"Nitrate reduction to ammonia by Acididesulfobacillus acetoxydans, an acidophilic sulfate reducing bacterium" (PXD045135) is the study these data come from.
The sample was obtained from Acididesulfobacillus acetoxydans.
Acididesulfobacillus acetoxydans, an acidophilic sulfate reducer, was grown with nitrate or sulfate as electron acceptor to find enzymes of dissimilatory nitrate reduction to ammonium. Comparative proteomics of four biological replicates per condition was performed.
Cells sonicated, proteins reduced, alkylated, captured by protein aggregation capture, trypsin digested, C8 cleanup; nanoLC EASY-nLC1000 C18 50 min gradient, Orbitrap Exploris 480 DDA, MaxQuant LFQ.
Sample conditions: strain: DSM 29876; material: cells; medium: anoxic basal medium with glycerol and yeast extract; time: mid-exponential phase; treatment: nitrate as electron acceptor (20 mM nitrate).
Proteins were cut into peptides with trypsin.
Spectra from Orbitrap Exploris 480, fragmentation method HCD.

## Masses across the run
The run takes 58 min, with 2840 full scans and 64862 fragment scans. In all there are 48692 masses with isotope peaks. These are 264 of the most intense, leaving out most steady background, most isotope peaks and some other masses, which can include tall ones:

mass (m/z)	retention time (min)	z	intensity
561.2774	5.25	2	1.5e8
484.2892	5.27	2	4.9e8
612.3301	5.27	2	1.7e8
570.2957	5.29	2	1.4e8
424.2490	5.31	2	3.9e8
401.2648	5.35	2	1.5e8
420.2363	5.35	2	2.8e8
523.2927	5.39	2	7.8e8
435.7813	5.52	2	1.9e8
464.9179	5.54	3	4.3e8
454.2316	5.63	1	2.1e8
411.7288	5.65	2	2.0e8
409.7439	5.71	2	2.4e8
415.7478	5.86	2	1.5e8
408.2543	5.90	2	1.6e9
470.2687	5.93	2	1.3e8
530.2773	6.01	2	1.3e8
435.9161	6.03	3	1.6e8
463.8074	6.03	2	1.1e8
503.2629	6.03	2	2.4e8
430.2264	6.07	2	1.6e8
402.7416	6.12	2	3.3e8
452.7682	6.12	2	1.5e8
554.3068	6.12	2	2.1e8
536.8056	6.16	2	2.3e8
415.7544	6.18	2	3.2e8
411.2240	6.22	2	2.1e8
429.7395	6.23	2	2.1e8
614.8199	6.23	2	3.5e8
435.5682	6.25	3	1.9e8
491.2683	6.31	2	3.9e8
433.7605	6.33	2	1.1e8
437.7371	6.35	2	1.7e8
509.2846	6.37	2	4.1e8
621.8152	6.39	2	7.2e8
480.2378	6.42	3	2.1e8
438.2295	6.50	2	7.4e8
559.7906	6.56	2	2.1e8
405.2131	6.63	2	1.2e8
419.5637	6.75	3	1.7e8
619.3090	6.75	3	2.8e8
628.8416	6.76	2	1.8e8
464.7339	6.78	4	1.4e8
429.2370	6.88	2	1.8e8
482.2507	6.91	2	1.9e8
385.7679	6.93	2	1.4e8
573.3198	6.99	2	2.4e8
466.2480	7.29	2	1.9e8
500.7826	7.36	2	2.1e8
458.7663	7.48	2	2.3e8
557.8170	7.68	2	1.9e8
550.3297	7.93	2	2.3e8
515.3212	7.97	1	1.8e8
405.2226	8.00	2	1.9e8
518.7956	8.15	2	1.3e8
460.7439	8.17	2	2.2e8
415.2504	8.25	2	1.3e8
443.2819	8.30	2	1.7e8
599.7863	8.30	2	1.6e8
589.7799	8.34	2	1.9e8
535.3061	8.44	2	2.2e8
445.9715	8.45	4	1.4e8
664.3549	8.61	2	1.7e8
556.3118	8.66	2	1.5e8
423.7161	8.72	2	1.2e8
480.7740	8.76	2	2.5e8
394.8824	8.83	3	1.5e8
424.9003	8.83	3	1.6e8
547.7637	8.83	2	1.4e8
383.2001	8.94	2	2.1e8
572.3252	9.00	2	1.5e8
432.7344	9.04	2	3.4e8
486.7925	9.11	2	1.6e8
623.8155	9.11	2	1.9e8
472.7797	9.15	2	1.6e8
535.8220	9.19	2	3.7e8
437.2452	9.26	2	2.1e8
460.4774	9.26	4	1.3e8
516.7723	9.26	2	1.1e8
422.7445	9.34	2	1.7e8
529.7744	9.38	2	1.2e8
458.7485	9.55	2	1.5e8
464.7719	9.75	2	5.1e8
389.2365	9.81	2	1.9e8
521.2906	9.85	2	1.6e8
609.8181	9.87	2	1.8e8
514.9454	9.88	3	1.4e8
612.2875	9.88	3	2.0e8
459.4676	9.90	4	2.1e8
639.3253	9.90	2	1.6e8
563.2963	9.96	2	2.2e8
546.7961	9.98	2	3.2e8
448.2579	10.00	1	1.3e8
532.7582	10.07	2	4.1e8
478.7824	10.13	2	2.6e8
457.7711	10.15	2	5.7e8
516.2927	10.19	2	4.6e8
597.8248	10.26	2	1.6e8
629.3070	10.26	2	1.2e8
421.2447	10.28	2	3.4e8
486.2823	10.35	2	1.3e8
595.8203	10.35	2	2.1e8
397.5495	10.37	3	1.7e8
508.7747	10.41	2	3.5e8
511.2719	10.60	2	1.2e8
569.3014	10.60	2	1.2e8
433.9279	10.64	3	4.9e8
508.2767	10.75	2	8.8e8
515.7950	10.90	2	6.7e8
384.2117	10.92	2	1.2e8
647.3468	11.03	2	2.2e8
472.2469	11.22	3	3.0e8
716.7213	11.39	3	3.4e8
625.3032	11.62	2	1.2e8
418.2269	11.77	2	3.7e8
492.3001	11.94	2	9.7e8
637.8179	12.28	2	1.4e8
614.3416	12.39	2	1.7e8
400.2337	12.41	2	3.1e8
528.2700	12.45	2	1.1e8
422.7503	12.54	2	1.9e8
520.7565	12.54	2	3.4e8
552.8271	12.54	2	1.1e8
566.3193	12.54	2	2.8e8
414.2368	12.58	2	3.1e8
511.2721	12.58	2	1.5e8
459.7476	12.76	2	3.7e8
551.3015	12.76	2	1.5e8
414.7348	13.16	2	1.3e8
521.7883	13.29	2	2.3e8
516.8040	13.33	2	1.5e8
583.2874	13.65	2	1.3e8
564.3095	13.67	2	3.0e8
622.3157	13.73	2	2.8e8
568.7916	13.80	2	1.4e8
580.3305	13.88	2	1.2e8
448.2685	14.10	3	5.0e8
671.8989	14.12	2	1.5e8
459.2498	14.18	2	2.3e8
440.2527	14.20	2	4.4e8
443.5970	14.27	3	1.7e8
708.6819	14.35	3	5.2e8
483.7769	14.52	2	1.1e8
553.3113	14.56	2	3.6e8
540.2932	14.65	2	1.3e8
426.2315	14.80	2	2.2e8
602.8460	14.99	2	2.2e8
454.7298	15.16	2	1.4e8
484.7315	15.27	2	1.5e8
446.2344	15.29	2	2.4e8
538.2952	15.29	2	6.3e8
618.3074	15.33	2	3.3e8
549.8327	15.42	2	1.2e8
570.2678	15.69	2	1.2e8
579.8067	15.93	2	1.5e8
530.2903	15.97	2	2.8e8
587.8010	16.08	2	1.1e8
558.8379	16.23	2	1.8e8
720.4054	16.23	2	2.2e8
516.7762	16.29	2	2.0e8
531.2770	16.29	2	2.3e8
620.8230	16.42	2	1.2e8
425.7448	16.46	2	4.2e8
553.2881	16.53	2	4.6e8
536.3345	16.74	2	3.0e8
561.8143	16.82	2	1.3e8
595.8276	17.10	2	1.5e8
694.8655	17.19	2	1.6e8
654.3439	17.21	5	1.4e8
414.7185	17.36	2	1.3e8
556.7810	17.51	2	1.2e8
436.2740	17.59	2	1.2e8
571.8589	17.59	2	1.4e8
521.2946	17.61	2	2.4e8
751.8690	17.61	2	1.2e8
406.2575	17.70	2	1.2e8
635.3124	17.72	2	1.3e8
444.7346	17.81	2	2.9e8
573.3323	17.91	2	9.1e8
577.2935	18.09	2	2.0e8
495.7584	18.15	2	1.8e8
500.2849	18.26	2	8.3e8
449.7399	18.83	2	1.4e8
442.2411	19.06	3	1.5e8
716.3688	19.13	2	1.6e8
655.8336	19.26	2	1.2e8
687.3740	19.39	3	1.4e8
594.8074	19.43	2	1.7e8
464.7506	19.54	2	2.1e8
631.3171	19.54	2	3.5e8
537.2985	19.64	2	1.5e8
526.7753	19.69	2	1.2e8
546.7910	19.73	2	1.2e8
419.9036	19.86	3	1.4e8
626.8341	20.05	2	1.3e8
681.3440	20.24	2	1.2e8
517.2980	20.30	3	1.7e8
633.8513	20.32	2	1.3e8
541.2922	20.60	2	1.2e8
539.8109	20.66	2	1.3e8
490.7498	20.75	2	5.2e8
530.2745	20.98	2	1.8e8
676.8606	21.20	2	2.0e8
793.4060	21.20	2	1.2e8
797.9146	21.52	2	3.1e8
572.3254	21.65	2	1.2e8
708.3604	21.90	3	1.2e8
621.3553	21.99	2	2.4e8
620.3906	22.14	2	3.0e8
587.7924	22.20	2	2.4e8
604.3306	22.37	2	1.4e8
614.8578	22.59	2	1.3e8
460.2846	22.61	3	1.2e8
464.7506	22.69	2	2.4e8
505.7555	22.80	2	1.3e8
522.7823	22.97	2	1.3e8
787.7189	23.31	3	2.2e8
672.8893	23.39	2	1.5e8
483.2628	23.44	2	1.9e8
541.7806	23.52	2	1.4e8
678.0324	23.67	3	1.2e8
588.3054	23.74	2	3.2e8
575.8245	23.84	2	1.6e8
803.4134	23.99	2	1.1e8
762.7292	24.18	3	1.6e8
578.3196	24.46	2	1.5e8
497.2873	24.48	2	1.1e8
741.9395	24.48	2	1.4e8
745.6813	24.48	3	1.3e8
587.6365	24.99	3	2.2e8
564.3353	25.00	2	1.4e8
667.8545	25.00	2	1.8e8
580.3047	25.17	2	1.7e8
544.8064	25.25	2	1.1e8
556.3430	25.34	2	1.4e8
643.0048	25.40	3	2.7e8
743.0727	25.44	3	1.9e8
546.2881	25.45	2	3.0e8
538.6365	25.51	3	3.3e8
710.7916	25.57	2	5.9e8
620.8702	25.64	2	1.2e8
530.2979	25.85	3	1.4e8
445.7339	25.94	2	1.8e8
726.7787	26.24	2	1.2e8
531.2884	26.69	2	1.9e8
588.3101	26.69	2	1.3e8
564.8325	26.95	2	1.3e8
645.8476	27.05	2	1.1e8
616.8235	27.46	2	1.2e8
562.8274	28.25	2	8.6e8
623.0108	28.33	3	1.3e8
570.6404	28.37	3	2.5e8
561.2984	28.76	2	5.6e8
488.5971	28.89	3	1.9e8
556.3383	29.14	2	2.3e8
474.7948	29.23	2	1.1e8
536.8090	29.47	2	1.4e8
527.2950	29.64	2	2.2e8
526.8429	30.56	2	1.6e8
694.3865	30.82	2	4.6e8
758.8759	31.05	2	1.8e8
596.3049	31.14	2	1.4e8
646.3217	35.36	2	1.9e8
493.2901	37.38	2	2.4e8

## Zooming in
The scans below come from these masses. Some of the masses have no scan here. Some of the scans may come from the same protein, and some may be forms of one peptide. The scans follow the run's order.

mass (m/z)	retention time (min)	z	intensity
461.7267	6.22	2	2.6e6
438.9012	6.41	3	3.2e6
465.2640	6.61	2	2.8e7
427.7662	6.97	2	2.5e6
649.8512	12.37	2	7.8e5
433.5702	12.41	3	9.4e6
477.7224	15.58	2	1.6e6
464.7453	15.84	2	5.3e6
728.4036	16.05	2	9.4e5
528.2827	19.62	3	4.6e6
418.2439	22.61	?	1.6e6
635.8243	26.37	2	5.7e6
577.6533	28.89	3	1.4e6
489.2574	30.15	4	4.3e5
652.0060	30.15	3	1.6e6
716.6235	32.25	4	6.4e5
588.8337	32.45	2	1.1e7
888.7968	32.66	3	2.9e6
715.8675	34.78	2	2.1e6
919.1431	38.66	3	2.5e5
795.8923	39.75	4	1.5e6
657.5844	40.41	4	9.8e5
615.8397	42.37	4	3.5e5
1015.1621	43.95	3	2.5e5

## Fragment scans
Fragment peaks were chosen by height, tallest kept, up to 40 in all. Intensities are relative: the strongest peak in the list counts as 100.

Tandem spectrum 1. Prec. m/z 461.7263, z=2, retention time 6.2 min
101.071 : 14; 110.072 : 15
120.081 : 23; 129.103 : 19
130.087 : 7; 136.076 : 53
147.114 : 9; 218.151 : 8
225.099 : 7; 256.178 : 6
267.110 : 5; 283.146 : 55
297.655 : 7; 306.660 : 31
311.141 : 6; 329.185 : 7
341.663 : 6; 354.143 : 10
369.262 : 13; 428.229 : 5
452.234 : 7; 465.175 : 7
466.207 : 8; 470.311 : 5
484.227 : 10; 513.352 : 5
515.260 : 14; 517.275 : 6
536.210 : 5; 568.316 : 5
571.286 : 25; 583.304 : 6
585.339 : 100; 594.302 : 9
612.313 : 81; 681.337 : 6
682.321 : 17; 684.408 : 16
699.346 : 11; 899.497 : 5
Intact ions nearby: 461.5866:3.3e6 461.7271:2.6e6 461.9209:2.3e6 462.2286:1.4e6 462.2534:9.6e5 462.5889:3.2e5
Likeliest peptide: YFPSGSHK
Certainty: firm, 99%
Protein: Cysteine synthase (DEACI_0293, A0A8S0X182)
Fragment annotation:
110.072,immonium H
120.081,immonium F
129.103,y1-H2O
130.087,y1-NH3
136.076,immonium Y
147.114,y1
225.099,internal SH
283.146,a2
297.655,y6-H2O++
306.660,y6++
311.141,b2
428.229,y4
466.207,internal PSGSH
515.260,y5
594.302,y6-H2O
612.313,y6

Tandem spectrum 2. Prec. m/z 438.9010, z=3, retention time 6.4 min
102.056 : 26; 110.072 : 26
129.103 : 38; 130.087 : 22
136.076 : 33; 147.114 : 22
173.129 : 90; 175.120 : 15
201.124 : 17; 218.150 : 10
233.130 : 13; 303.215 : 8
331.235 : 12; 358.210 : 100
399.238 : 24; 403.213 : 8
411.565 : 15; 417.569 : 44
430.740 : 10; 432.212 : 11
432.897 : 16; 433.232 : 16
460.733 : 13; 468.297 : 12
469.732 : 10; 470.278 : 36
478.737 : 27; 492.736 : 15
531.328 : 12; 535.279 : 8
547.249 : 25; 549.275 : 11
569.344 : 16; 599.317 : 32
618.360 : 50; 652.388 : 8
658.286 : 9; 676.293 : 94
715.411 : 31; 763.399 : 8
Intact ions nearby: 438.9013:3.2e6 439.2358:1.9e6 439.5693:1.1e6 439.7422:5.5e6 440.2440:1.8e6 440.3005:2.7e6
Likeliest peptide: RLEAEM(+15.99)THLAK
Certainty: firm, 99%
Protein: Threonine--tRNA ligase (thrS, A0A8S0Y1T8)
Fragment annotation:
102.056,immonium E
110.072,immonium H
129.103,y1-H2O
130.087,y1-NH3
147.114,y1
201.124,y2-NH3
218.150,y2
331.235,y3
399.238,b3
417.569,p-CH4SO+++
432.897,p-H2O+++
433.232,p-NH3+++
468.297,y4
470.278,b4
492.736,b8++
549.275,b9++
569.344,y5
599.317,b5

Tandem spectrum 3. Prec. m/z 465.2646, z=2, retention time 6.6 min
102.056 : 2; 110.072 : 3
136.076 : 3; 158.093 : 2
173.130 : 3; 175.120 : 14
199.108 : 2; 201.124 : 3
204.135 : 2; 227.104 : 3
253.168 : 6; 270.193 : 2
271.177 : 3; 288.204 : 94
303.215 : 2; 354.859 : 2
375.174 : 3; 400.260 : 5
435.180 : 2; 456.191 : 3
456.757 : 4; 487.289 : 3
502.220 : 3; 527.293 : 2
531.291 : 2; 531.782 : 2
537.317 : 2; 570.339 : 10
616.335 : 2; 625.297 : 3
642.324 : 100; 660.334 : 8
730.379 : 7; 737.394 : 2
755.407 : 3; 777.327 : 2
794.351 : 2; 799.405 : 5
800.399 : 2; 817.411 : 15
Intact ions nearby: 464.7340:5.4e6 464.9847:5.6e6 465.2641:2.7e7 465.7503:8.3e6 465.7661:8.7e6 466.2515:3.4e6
Likeliest peptide: LREQDIR
Certainty: firm, 99%
Protein: Threonine--tRNA ligase (thrS, A0A8S0Y1T8)
Fragment annotation:
102.056,immonium E
158.093,y1-NH3
175.120,y1
253.168,b2-NH3
270.193,b2
271.177,y2-NH3
288.204,y2
527.293,b4
531.291,y4
625.297,b5-NH3
642.324,b5
660.334,y5
737.394,b6-H2O
755.407,b6
799.405,y6-NH3
Apparently also in the isolation window: ISNESPVGK (2+, m/z 465.75): b2 201.124, y2 204.135, y4 400.260, y5 487.289, y6 616.335, y7 730.379, y8 817.411

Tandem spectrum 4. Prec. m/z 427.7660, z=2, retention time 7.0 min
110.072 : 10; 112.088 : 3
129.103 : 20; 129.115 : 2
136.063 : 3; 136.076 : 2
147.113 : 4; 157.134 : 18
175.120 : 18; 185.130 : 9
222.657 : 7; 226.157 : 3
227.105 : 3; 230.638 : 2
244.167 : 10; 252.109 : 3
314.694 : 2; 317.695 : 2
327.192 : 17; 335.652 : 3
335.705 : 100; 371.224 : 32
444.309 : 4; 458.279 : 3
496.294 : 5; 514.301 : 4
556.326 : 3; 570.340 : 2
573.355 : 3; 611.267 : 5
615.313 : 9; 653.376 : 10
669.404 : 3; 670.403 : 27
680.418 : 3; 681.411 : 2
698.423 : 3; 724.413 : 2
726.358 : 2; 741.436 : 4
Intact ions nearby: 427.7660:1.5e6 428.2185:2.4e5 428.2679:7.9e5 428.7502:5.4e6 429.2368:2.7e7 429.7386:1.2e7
Likeliest peptide: IAPEIRR
Certainty: firm, 99%
Protein: Cysteine synthase (DEACI_0293, A0A8S0X182)
Fragment annotation:
112.088,immonium R-NH3
129.115,immonium R
157.134,a2
175.120,y1
185.130,b2
227.105,internal PE
327.192,y5-NH3++
335.705,y5++
371.224,y6++
444.309,y3
496.294,internal PEIR
556.326,y4-NH3
573.355,y4
653.376,y5-NH3
670.403,y5
680.418,b6
724.413,y6-NH3
741.436,y6

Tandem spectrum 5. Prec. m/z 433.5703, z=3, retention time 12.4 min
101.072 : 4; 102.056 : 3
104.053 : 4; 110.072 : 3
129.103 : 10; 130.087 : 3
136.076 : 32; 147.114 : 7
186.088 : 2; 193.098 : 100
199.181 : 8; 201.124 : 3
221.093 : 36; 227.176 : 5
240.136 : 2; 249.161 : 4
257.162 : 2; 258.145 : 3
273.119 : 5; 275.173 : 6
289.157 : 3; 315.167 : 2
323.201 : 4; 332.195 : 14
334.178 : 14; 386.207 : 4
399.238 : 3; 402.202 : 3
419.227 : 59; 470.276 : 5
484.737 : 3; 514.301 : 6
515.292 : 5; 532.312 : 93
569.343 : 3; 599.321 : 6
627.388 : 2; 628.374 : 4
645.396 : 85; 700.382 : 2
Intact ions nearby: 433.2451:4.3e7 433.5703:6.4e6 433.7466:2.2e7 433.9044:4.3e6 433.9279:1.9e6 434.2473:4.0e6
Relative to scan 2, this peptide measures about 15.99 Da lighter. The peaks in common include scan 2's b3, b4, b5, y1 and y5. Moved by the same mass, divided by the ion's charge: scan 2's b8++ to 484.737.
Likeliest peptide: RLEAEMTHLAK
Certainty: good, 90%
Protein: Threonine--tRNA ligase (thrS, A0A8S0Y1T8)
Fragment annotation:
102.056,immonium E
104.053,immonium M
110.072,immonium H
129.103,y1-H2O
130.087,y1-NH3
147.114,y1
201.124,y2-NH3
399.238,b3
470.276,b4
484.737,b8++
569.343,y5
599.321,b5
700.382,y6
Apparently also in the isolation window: GYILSGQK (2+, m/z 433.24): b2 221.093, y2 275.173, y3 332.195, b3 334.178, y4 419.227, y5 532.312, y6 645.396

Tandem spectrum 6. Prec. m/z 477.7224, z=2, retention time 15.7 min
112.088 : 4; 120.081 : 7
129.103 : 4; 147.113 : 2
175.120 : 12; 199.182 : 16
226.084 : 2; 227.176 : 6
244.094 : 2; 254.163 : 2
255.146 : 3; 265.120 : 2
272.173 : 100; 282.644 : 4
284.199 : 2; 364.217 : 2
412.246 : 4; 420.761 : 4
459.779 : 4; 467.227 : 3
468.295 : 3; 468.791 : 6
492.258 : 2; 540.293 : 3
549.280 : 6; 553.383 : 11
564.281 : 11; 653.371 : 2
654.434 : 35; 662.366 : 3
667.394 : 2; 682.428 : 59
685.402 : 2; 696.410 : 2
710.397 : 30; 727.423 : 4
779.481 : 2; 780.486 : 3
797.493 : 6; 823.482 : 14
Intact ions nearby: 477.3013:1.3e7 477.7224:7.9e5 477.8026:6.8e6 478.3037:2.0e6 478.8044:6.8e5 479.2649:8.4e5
Likeliest peptide: ENFPYER
Certainty: good, 90%
Protein: Threonine--tRNA ligase (thrS, A0A8S0Y1T8)
Fragment annotation:
112.088,immonium R-NH3
120.081,immonium F
175.120,y1
226.084,b2-H2O
244.094,b2
282.644,y4++
467.227,y3
564.281,y4
Apparently also in the isolation window: ILGLREPR (2+, m/z 477.30): b2 227.176, y2 272.173, b3 284.199, b5 553.383, b6 682.428, y6 727.423, b7 779.481

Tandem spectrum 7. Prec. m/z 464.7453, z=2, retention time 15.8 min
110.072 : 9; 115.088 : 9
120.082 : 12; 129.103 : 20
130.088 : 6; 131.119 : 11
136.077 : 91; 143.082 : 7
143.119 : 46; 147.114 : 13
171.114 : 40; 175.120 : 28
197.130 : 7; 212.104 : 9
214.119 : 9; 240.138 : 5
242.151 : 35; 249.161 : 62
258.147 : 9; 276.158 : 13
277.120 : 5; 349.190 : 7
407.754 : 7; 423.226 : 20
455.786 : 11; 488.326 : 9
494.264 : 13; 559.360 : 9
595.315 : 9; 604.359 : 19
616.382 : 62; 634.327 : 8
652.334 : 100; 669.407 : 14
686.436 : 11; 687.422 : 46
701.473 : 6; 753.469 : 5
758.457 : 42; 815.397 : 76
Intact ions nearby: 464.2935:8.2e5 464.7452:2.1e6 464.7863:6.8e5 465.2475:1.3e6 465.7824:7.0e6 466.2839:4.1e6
Likeliest peptide: IYGTAFEK
Certainty: firm, 99%
Protein: Threonine--tRNA ligase (thrS, A0A8S0Y1T8)
Fragment annotation:
120.082,immonium F
129.103,y1-H2O
130.088,y1-NH3
136.077,immonium Y
147.114,y1
249.161,a2
258.147,y2-H2O
276.158,y2
277.120,internal FE
423.226,y3
494.264,y4
595.315,y5
634.327,y6-H2O
652.334,y6
815.397,y7
Apparently also in the isolation window: GLAAGATLVR (2+, m/z 464.78): b2 171.114, y1 175.120, b3 242.151, y5 559.360, y6 616.382, y7 687.422, y8 758.457

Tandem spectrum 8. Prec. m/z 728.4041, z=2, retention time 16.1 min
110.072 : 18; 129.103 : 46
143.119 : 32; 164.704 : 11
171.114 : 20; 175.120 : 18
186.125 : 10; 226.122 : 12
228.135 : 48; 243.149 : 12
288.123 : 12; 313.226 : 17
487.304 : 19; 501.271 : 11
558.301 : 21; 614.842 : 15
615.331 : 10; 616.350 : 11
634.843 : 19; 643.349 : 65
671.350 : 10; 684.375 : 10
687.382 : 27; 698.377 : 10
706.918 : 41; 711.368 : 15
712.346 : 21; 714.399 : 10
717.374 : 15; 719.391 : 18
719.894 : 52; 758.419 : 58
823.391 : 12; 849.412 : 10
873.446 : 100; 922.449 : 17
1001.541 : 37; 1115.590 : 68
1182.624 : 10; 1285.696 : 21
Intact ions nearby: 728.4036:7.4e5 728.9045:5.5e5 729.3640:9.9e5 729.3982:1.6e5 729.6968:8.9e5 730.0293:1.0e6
Likeliest peptide: AVGLNKDAAEAAGIR
Certainty: firm, 99%
Protein: Branched-chain amino acid ABC transporter, permease protein (DEACI_0590, A0A8S0W852)
Fragment annotation:
143.119,a2
171.114,b2
175.120,y1
228.135,b3
243.149,internal NK
487.304,y5
501.271,y10++
558.301,y11++
614.842,y12++
616.350,y6
634.843,y13-NH3++
643.349,y13++
684.375,y14-NH3++
687.382,y7
698.377,b7
719.391,p-H2O++
719.894,p-NH3++
758.419,y8
873.446,y9
1001.541,y10
1115.590,y11
1285.696,y13

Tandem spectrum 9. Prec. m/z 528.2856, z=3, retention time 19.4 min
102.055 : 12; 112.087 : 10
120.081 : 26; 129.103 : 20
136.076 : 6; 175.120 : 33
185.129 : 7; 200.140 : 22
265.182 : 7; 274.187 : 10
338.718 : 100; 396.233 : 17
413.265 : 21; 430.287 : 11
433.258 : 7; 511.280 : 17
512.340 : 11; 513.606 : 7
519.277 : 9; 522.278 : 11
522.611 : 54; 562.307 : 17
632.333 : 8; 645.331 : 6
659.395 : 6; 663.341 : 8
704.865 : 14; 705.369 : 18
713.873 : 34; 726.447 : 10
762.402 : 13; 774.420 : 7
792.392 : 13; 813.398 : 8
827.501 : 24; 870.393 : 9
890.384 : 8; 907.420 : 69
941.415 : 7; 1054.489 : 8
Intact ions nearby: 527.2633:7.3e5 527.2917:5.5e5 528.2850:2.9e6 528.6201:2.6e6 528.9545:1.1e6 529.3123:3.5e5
Likeliest peptide: RYLETEDFVVRR
Certainty: firm, 99%
Protein: Cysteine synthase (DEACI_0293, A0A8S0X182)
Fragment annotation:
102.055,immonium E
112.087,immonium R-NH3
120.081,immonium F
136.076,immonium Y
175.120,y1
265.182,y4++
338.718,y5++
396.233,y6++
413.265,y3-NH3
430.287,y3
433.258,b3
511.280,y8++
512.340,y4-NH3
522.278,p-H2O+++
522.611,p-NH3+++
562.307,b4
632.333,y10++
645.331,b5-H2O
659.395,y5-NH3
663.341,b5
704.865,b11++
705.369,y11-NH3++
713.873,y11++
774.420,y6-NH3
792.392,b6
890.384,b7-NH3
907.420,b7
1054.489,b8

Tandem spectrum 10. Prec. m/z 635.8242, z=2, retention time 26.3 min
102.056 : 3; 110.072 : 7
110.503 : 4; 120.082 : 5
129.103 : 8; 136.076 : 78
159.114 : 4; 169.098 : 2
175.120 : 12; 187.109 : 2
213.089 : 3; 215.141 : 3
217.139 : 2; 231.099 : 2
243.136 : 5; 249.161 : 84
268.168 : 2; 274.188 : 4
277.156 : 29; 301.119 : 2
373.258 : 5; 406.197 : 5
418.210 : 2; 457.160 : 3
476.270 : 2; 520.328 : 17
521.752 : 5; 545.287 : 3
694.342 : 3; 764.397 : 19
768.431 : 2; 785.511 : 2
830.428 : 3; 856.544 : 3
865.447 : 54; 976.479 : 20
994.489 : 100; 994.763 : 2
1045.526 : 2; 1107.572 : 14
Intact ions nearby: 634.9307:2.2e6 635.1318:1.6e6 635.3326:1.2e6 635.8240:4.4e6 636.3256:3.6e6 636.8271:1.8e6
Likeliest peptide: YLETEDFVVR
Certainty: firm, 99%
Protein: Cysteine synthase (DEACI_0293, A0A8S0X182)
Fragment annotation:
102.056,immonium E
120.082,immonium F
136.076,immonium Y
175.120,y1
213.089,internal ET-H2O
215.141,internal LE-CO
231.099,internal ET
243.136,internal LE
249.161,a2
274.188,y2
277.156,b2
373.258,y3
406.197,b3
520.328,y4
545.287,y9-H2O++
764.397,y6
865.447,y7
976.479,y8-H2O
994.489,y8
1107.572,y9

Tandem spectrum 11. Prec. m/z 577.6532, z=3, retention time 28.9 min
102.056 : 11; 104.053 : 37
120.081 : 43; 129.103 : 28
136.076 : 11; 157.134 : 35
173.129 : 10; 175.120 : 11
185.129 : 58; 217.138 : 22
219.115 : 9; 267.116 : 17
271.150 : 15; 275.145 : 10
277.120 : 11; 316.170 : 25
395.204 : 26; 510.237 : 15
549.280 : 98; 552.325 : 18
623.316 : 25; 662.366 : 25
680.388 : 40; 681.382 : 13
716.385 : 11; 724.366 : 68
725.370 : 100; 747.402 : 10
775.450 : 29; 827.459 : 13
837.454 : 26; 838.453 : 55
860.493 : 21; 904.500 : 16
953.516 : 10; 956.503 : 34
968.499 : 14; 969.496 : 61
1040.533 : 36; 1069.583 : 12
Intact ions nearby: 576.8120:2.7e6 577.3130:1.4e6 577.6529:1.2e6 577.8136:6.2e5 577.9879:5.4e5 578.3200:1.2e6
Likeliest peptide: NRPLAQFELLPNYR
Certainty: firm, 99%
Protein: Cysteine synthase (DEACI_0293, A0A8S0X182)
Fragment annotation:
102.056,immonium E
120.081,immonium F
136.076,immonium Y
175.120,y1
271.150,b2
275.145,y4++
549.280,y4
552.325,b5
662.366,y5
680.388,b6
775.450,y6
827.459,b7
904.500,y7
956.503,b8
1069.583,b9
Apparently also in the isolation window: IAMITLDYGR (2+, m/z 576.81): b2 185.129, b3 316.170, y3 395.204, y4 510.237, y5 623.316, y6 724.366, y7 837.454

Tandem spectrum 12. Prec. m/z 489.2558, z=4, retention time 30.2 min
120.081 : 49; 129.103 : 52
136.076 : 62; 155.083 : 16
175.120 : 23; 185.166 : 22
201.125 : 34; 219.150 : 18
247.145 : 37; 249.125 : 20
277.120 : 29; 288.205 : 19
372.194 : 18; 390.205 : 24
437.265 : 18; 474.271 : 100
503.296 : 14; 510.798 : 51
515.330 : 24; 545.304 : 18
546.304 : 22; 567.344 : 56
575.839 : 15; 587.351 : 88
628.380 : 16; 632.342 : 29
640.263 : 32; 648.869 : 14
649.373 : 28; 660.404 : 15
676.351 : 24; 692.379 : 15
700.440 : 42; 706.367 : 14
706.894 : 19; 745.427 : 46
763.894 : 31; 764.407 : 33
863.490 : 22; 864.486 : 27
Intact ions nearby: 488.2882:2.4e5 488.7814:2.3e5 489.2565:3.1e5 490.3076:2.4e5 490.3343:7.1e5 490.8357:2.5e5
Likeliest peptide: QADLDDYLFKLEEAKR
Certainty: firm, 99%
Protein: Threonine--tRNA ligase (thrS, A0A8S0Y1T8)
Fragment annotation:
120.081,immonium F
136.076,immonium Y
175.120,y1
437.265,y7++
503.296,y4
510.798,y8++
567.344,y9++
632.342,y5
640.263,b6-H2O
648.869,y10++
745.427,y6
763.894,y12++
Apparently also in the isolation window: EFLLGEIR (2+, m/z 488.78): b2 277.120, y2 288.205, b3 390.205, y4 474.271, y5 587.351, y6 700.440

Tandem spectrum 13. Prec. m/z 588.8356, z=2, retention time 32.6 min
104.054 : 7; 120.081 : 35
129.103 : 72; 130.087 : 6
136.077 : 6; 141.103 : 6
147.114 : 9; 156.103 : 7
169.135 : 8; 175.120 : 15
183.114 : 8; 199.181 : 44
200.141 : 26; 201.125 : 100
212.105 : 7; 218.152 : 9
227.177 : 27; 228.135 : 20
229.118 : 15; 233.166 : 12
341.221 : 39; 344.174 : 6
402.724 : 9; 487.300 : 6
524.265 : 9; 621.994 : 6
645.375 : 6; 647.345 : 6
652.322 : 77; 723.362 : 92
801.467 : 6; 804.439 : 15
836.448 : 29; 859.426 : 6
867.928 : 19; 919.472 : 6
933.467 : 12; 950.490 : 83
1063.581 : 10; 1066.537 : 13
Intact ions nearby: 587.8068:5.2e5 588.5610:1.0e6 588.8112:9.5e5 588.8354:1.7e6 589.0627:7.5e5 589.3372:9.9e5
Likeliest peptide: LLNLAGAYWR
Certainty: firm, 99%
Protein: Threonine--tRNA ligase (thrS, A0A8S0Y1T8)
Fragment annotation:
136.077,immonium Y
175.120,y1
199.181,a2
200.141,internal LN-CO
227.177,b2
228.135,internal LN
341.221,b3
344.174,y2-NH3
524.265,y3
652.322,y5
723.362,y6
836.448,y7
933.467,y8-NH3
950.490,y8
1063.581,y9

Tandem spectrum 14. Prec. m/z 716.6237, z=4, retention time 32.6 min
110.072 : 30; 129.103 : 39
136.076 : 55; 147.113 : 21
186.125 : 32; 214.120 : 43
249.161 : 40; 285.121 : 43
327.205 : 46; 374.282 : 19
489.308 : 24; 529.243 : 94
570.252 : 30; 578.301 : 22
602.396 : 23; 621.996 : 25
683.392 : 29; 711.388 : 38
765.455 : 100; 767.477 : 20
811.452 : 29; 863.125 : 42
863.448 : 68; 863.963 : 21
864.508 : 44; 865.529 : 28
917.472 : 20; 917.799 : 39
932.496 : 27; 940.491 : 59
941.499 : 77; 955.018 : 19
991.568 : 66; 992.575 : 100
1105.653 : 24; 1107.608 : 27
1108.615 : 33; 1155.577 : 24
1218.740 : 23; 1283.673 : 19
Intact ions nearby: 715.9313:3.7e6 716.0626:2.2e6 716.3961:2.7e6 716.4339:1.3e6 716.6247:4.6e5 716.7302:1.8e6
Likeliest peptide: IYGTAFEKQADLDDYLFKLEEAKR
Certainty: tentative, 55%
Protein: Threonine--tRNA ligase (thrS, A0A8S0Y1T8), if the peptide is right
Fragment annotation:
136.076,immonium Y
249.161,a2
917.472,y23+++
917.799,y23+++ isotope
Apparently also in the isolation window: GLLHYVGAEVDQVYLDKVK (3+, m/z 716.06): y1 147.113, b6 683.392, y6 765.455, b9 940.491, y8 992.575, y9 1107.608

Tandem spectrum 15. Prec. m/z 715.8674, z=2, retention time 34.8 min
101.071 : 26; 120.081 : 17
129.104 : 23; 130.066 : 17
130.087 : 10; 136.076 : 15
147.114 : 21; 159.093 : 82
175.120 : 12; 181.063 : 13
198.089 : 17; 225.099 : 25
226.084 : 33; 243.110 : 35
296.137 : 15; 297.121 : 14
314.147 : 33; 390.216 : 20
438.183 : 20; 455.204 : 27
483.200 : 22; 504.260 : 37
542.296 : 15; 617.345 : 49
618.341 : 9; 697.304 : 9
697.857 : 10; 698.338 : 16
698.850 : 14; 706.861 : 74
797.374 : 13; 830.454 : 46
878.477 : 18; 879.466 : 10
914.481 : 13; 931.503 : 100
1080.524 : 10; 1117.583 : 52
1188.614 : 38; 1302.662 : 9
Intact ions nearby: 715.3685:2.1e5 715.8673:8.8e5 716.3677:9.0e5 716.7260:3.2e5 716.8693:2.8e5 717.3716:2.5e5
Likeliest peptide: QNAWTNVLNGWK
Certainty: firm, 99%
Protein: Branched-chain amino acid ABC transporter, permease protein (DEACI_0590, A0A8S0W852)
Fragment annotation:
101.071,a1
129.104,y1-H2O
130.087,y1-NH3
147.114,y1
159.093,immonium W
225.099,b2-H2O
226.084,b2-NH3
243.110,b2
296.137,b3-H2O
297.121,b3-NH3
314.147,b3
390.216,y3
483.200,b4-NH3
504.260,y4
617.345,y5
697.304,b6-H2O
706.861,p-H2O++
830.454,y7
914.481,y8-NH3
931.503,y8
1080.524,b10-H2O
1117.583,y9
1188.614,y10
1302.662,y11

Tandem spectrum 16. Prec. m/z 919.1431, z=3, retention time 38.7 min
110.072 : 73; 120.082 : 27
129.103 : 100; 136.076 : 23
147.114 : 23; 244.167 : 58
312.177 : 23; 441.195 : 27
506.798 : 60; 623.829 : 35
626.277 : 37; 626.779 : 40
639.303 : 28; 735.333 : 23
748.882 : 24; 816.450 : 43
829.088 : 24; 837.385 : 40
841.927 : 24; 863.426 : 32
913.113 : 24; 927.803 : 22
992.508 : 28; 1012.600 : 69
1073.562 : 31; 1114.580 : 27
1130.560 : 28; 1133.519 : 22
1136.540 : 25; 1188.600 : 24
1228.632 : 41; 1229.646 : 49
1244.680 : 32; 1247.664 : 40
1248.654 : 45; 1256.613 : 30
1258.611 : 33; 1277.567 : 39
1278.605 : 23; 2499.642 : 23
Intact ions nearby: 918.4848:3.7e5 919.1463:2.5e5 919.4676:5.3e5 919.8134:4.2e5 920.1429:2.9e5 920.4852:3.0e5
Likeliest peptide: KLGQELDLFSLHDEGPGFPFFHPK
Certainty: good, 90%
Protein: Threonine--tRNA ligase (thrS, A0A8S0Y1T8)
Fragment annotation:
110.072,immonium H
120.082,immonium F
129.103,y1-H2O
147.114,y1
244.167,y2
748.882,b13++
841.927,b15++
913.113,p-H2O+++
992.508,b18++
1073.562,y9
1114.580,b10-NH3
1130.560,y10
1244.680,b11
1256.613,b22++

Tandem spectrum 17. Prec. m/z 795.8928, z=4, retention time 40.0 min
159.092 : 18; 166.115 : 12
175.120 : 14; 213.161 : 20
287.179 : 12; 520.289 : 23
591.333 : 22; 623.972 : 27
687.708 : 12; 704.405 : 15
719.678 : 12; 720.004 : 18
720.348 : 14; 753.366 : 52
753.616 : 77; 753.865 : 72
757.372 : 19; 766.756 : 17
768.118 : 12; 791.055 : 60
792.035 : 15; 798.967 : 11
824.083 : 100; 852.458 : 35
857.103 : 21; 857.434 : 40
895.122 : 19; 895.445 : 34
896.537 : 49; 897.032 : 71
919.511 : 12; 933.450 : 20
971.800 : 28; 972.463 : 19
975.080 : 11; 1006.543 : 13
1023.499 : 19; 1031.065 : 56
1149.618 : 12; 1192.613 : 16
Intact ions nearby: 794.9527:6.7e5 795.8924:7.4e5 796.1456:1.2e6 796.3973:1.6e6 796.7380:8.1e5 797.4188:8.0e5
Likeliest peptide: LGPDDNVVTIATDGFDRYPSVMEDLERR
Certainty: good, 90%
Protein: Cysteine synthase (DEACI_0293, A0A8S0X182)
Fragment annotation:
166.115,y2++
175.120,y1
287.179,y4++
623.972,y15+++
719.678,y18+++
753.366,y26++++
753.616,y26++++ isotope
753.865,y26++++ 2nd isotope
757.372,y19+++
791.055,y20+++
824.083,y21+++
857.103,y22+++
857.434,y22+++ isotope
895.122,y23+++
933.450,y24+++
971.800,y25+++
Apparently also in the isolation window: WQNIGADDPVVWSSQIAPFTR (3+, m/z 796.40): y4 520.289, y5 591.333, y8 919.511, y9 1006.543, y10 1192.613

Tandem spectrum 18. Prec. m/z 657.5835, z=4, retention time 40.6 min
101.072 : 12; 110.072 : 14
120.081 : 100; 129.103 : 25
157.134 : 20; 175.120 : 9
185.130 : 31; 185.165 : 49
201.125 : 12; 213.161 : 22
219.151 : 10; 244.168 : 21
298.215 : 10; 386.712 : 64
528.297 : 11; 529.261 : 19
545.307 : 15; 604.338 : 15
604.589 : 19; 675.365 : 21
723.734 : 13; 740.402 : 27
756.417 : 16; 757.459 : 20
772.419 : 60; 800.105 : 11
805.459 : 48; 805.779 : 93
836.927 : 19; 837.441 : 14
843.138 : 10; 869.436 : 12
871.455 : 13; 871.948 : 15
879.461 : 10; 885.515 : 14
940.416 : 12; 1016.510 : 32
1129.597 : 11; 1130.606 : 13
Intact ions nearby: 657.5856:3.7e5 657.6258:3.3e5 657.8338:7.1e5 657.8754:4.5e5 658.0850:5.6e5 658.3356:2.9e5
Likeliest peptide: LGQELDLFSLHDEGPGFPFFHPK
Certainty: tentative, 60%
Protein: Threonine--tRNA ligase (thrS, A0A8S0Y1T8), if the peptide is right
Fragment annotation:
101.072,immonium Q
110.072,immonium H
120.081,immonium F
129.103,y1-H2O
244.168,y2
386.712,y6++
528.297,y4
529.261,internal PFFH
675.365,y5
772.419,y6
Apparently also in the isolation window: ALIFEPFFTTK (2+, m/z 657.36): b2 185.130, b3 298.215, y6 740.402, y8 1016.510, y9 1129.597

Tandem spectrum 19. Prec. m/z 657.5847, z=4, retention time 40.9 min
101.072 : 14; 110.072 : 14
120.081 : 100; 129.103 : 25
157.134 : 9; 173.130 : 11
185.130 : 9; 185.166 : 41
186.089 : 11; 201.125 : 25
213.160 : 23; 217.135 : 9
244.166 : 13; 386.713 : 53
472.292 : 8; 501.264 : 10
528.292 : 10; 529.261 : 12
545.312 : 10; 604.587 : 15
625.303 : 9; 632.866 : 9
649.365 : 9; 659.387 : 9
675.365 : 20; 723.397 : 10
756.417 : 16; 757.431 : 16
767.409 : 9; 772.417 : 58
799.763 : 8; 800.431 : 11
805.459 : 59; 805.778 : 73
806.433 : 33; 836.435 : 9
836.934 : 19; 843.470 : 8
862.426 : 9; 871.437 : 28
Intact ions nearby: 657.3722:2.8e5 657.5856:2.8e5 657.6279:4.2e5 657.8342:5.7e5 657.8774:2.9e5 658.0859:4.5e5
Likeliest peptide: LGQELDLFSLHDEGPGFPFFHPK
Certainty: tentative, 60%
Protein: Threonine--tRNA ligase (thrS, A0A8S0Y1T8), if the peptide is right
Fragment annotation:
101.072,immonium Q
110.072,immonium H
120.081,immonium F
129.103,y1-H2O
244.166,y2
386.713,y6++
528.292,y4
529.261,internal PFFH
675.365,y5
772.417,y6

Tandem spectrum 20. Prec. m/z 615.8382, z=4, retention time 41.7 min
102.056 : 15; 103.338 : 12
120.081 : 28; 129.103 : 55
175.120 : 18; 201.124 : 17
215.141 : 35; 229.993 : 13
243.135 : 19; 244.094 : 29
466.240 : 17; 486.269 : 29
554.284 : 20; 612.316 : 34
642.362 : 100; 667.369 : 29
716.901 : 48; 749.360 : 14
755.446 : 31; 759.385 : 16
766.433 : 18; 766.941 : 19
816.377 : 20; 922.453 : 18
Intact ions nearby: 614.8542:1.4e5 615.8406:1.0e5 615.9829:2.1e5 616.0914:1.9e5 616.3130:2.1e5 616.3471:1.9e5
Likeliest peptide: ELTGTEANIVVLLGKYFPSGSHK
Certainty: good, 90%
Protein: Cysteine synthase (DEACI_0293, A0A8S0X182)
Fragment annotation:
102.056,a1
120.081,immonium F
129.103,y1-H2O
215.141,a2
243.135,b2
554.284,y10++
612.316,y6
667.369,y12++
716.901,y13++
759.385,y7
766.433,y14++
766.941,y14++ isotope
816.377,b8
922.453,y8
Apparently also in the isolation window: GADLAFAMANELGVDVPR (3+, m/z 615.98): y1 175.120, b3 244.094, y4 486.269, y6 642.362, y7 755.446

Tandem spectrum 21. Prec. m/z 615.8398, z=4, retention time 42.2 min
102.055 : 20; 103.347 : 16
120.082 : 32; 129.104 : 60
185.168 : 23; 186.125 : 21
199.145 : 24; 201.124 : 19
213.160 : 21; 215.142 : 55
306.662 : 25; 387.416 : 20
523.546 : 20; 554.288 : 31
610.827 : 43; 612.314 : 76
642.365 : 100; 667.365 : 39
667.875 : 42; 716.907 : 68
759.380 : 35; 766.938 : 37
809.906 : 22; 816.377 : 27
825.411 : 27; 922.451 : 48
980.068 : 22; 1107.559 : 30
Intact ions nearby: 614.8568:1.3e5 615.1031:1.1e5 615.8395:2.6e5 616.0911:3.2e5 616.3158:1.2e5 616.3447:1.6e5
The same precursor as scan 20. The peaks in common include scan 20's b8, y6, y7, y8, y10++, y12++ and y13++.
Likeliest peptide: ELTGTEANIVVLLGKYFPSGSHK
Certainty: good, 90%
Protein: Cysteine synthase (DEACI_0293, A0A8S0X182)
Fragment annotation:
102.055,a1
120.082,immonium F
129.104,y1-H2O
186.125,internal GK
199.145,internal VV
213.160,internal IV
215.142,a2
306.662,y6++
554.288,y10++
610.827,y11++
612.314,y6
667.365,y12++
716.907,y13++
759.380,y7
816.377,b8
922.451,y8
1107.559,y10

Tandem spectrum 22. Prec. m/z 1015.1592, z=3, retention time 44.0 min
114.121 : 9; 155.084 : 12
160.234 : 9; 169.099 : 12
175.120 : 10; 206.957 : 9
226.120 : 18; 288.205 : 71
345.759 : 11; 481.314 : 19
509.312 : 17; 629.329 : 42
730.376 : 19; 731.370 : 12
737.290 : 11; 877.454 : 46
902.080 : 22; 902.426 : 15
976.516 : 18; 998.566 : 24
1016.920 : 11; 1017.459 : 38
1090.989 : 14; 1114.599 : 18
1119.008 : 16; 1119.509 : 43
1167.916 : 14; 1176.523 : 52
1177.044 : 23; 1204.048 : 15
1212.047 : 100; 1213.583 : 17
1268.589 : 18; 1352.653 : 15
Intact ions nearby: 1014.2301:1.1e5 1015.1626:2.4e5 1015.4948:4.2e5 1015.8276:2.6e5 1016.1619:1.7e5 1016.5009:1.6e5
Likeliest peptide: LGIGPAIANGFYYDFDSEHVFTPEDLR
Certainty: good, 90%
Protein: Threonine--tRNA ligase (thrS, A0A8S0Y1T8)
Fragment annotation:
175.120,y1
226.120,internal GPA
288.205,y2
481.314,a6
509.312,b6
629.329,y5
730.376,y6
877.454,y7
976.516,y8
1119.008,y18++
1119.509,y18++ isotope

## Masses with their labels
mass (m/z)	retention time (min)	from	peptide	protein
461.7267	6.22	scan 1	YFPSGSHK	Cysteine synthase (A0A8S0X182)
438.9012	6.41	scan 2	RLEAEM(+15.99)THLAK	thrS
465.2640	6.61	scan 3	LREQDIR	thrS
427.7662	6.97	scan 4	IAPEIRR	Cysteine synthase (A0A8S0X182)
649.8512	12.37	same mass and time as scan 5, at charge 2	RLEAEMTHLAK	thrS
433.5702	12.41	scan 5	RLEAEMTHLAK	thrS
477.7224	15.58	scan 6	ENFPYER	thrS
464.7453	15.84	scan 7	IYGTAFEK	thrS
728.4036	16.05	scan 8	AVGLNKDAAEAAGIR	Branched-chain amino acid ABC transporter, permease protein (A0A8S0W852)
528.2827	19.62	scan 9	RYLETEDFVVRR	Cysteine synthase (A0A8S0X182)
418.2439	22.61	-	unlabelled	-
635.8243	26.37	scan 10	YLETEDFVVR	Cysteine synthase (A0A8S0X182)
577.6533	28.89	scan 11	NRPLAQFELLPNYR	Cysteine synthase (A0A8S0X182)
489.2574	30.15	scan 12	QADLDDYLFKLEEAKR	thrS
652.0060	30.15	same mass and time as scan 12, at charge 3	QADLDDYLFKLEEAKR	thrS
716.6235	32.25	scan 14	IYGTAFEKQADLDDYLFKLEEAKR (uncertain)	thrS, if the peptide is right
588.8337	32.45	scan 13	LLNLAGAYWR	thrS
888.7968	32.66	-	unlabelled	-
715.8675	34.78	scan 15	QNAWTNVLNGWK	Branched-chain amino acid ABC transporter, permease protein (A0A8S0W852)
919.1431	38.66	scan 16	KLGQELDLFSLHDEGPGFPFFHPK	thrS
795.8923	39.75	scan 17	LGPDDNVVTIATDGFDRYPSVMEDLERR	Cysteine synthase (A0A8S0X182)
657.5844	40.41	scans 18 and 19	LGQELDLFSLHDEGPGFPFFHPK (uncertain)	thrS, if the peptide is right
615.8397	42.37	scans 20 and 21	ELTGTEANIVVLLGKYFPSGSHK	Cysteine synthase (A0A8S0X182)
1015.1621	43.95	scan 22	LGIGPAIANGFYYDFDSEHVFTPEDLR	thrS

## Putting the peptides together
- Scans 1, 4, 9, 10, 11, 17, 20 and 21: 7 peptides of Cysteine synthase (DEACI_0293, A0A8S0X182). These scans cover residues 19-25, 60-82, 178-191 and 341-379 of its 450 residues.
- Scans 2, 3, 5, 6, 7, 12, 13, 16 and 22: 8 peptides of Threonine--tRNA ligase (thrS, A0A8S0Y1T8). These scans cover residues 92-136, 197-206, 217-240, 245-268 and 560-566 of its 644 residues. Scans 14, 18 and 19 may belong here too.
- Scans 8 and 15: 2 peptides of Branched-chain amino acid ABC transporter, permease protein (DEACI_0590, A0A8S0W852). These scans cover residues 178-189 and 242-256 of its 376 residues.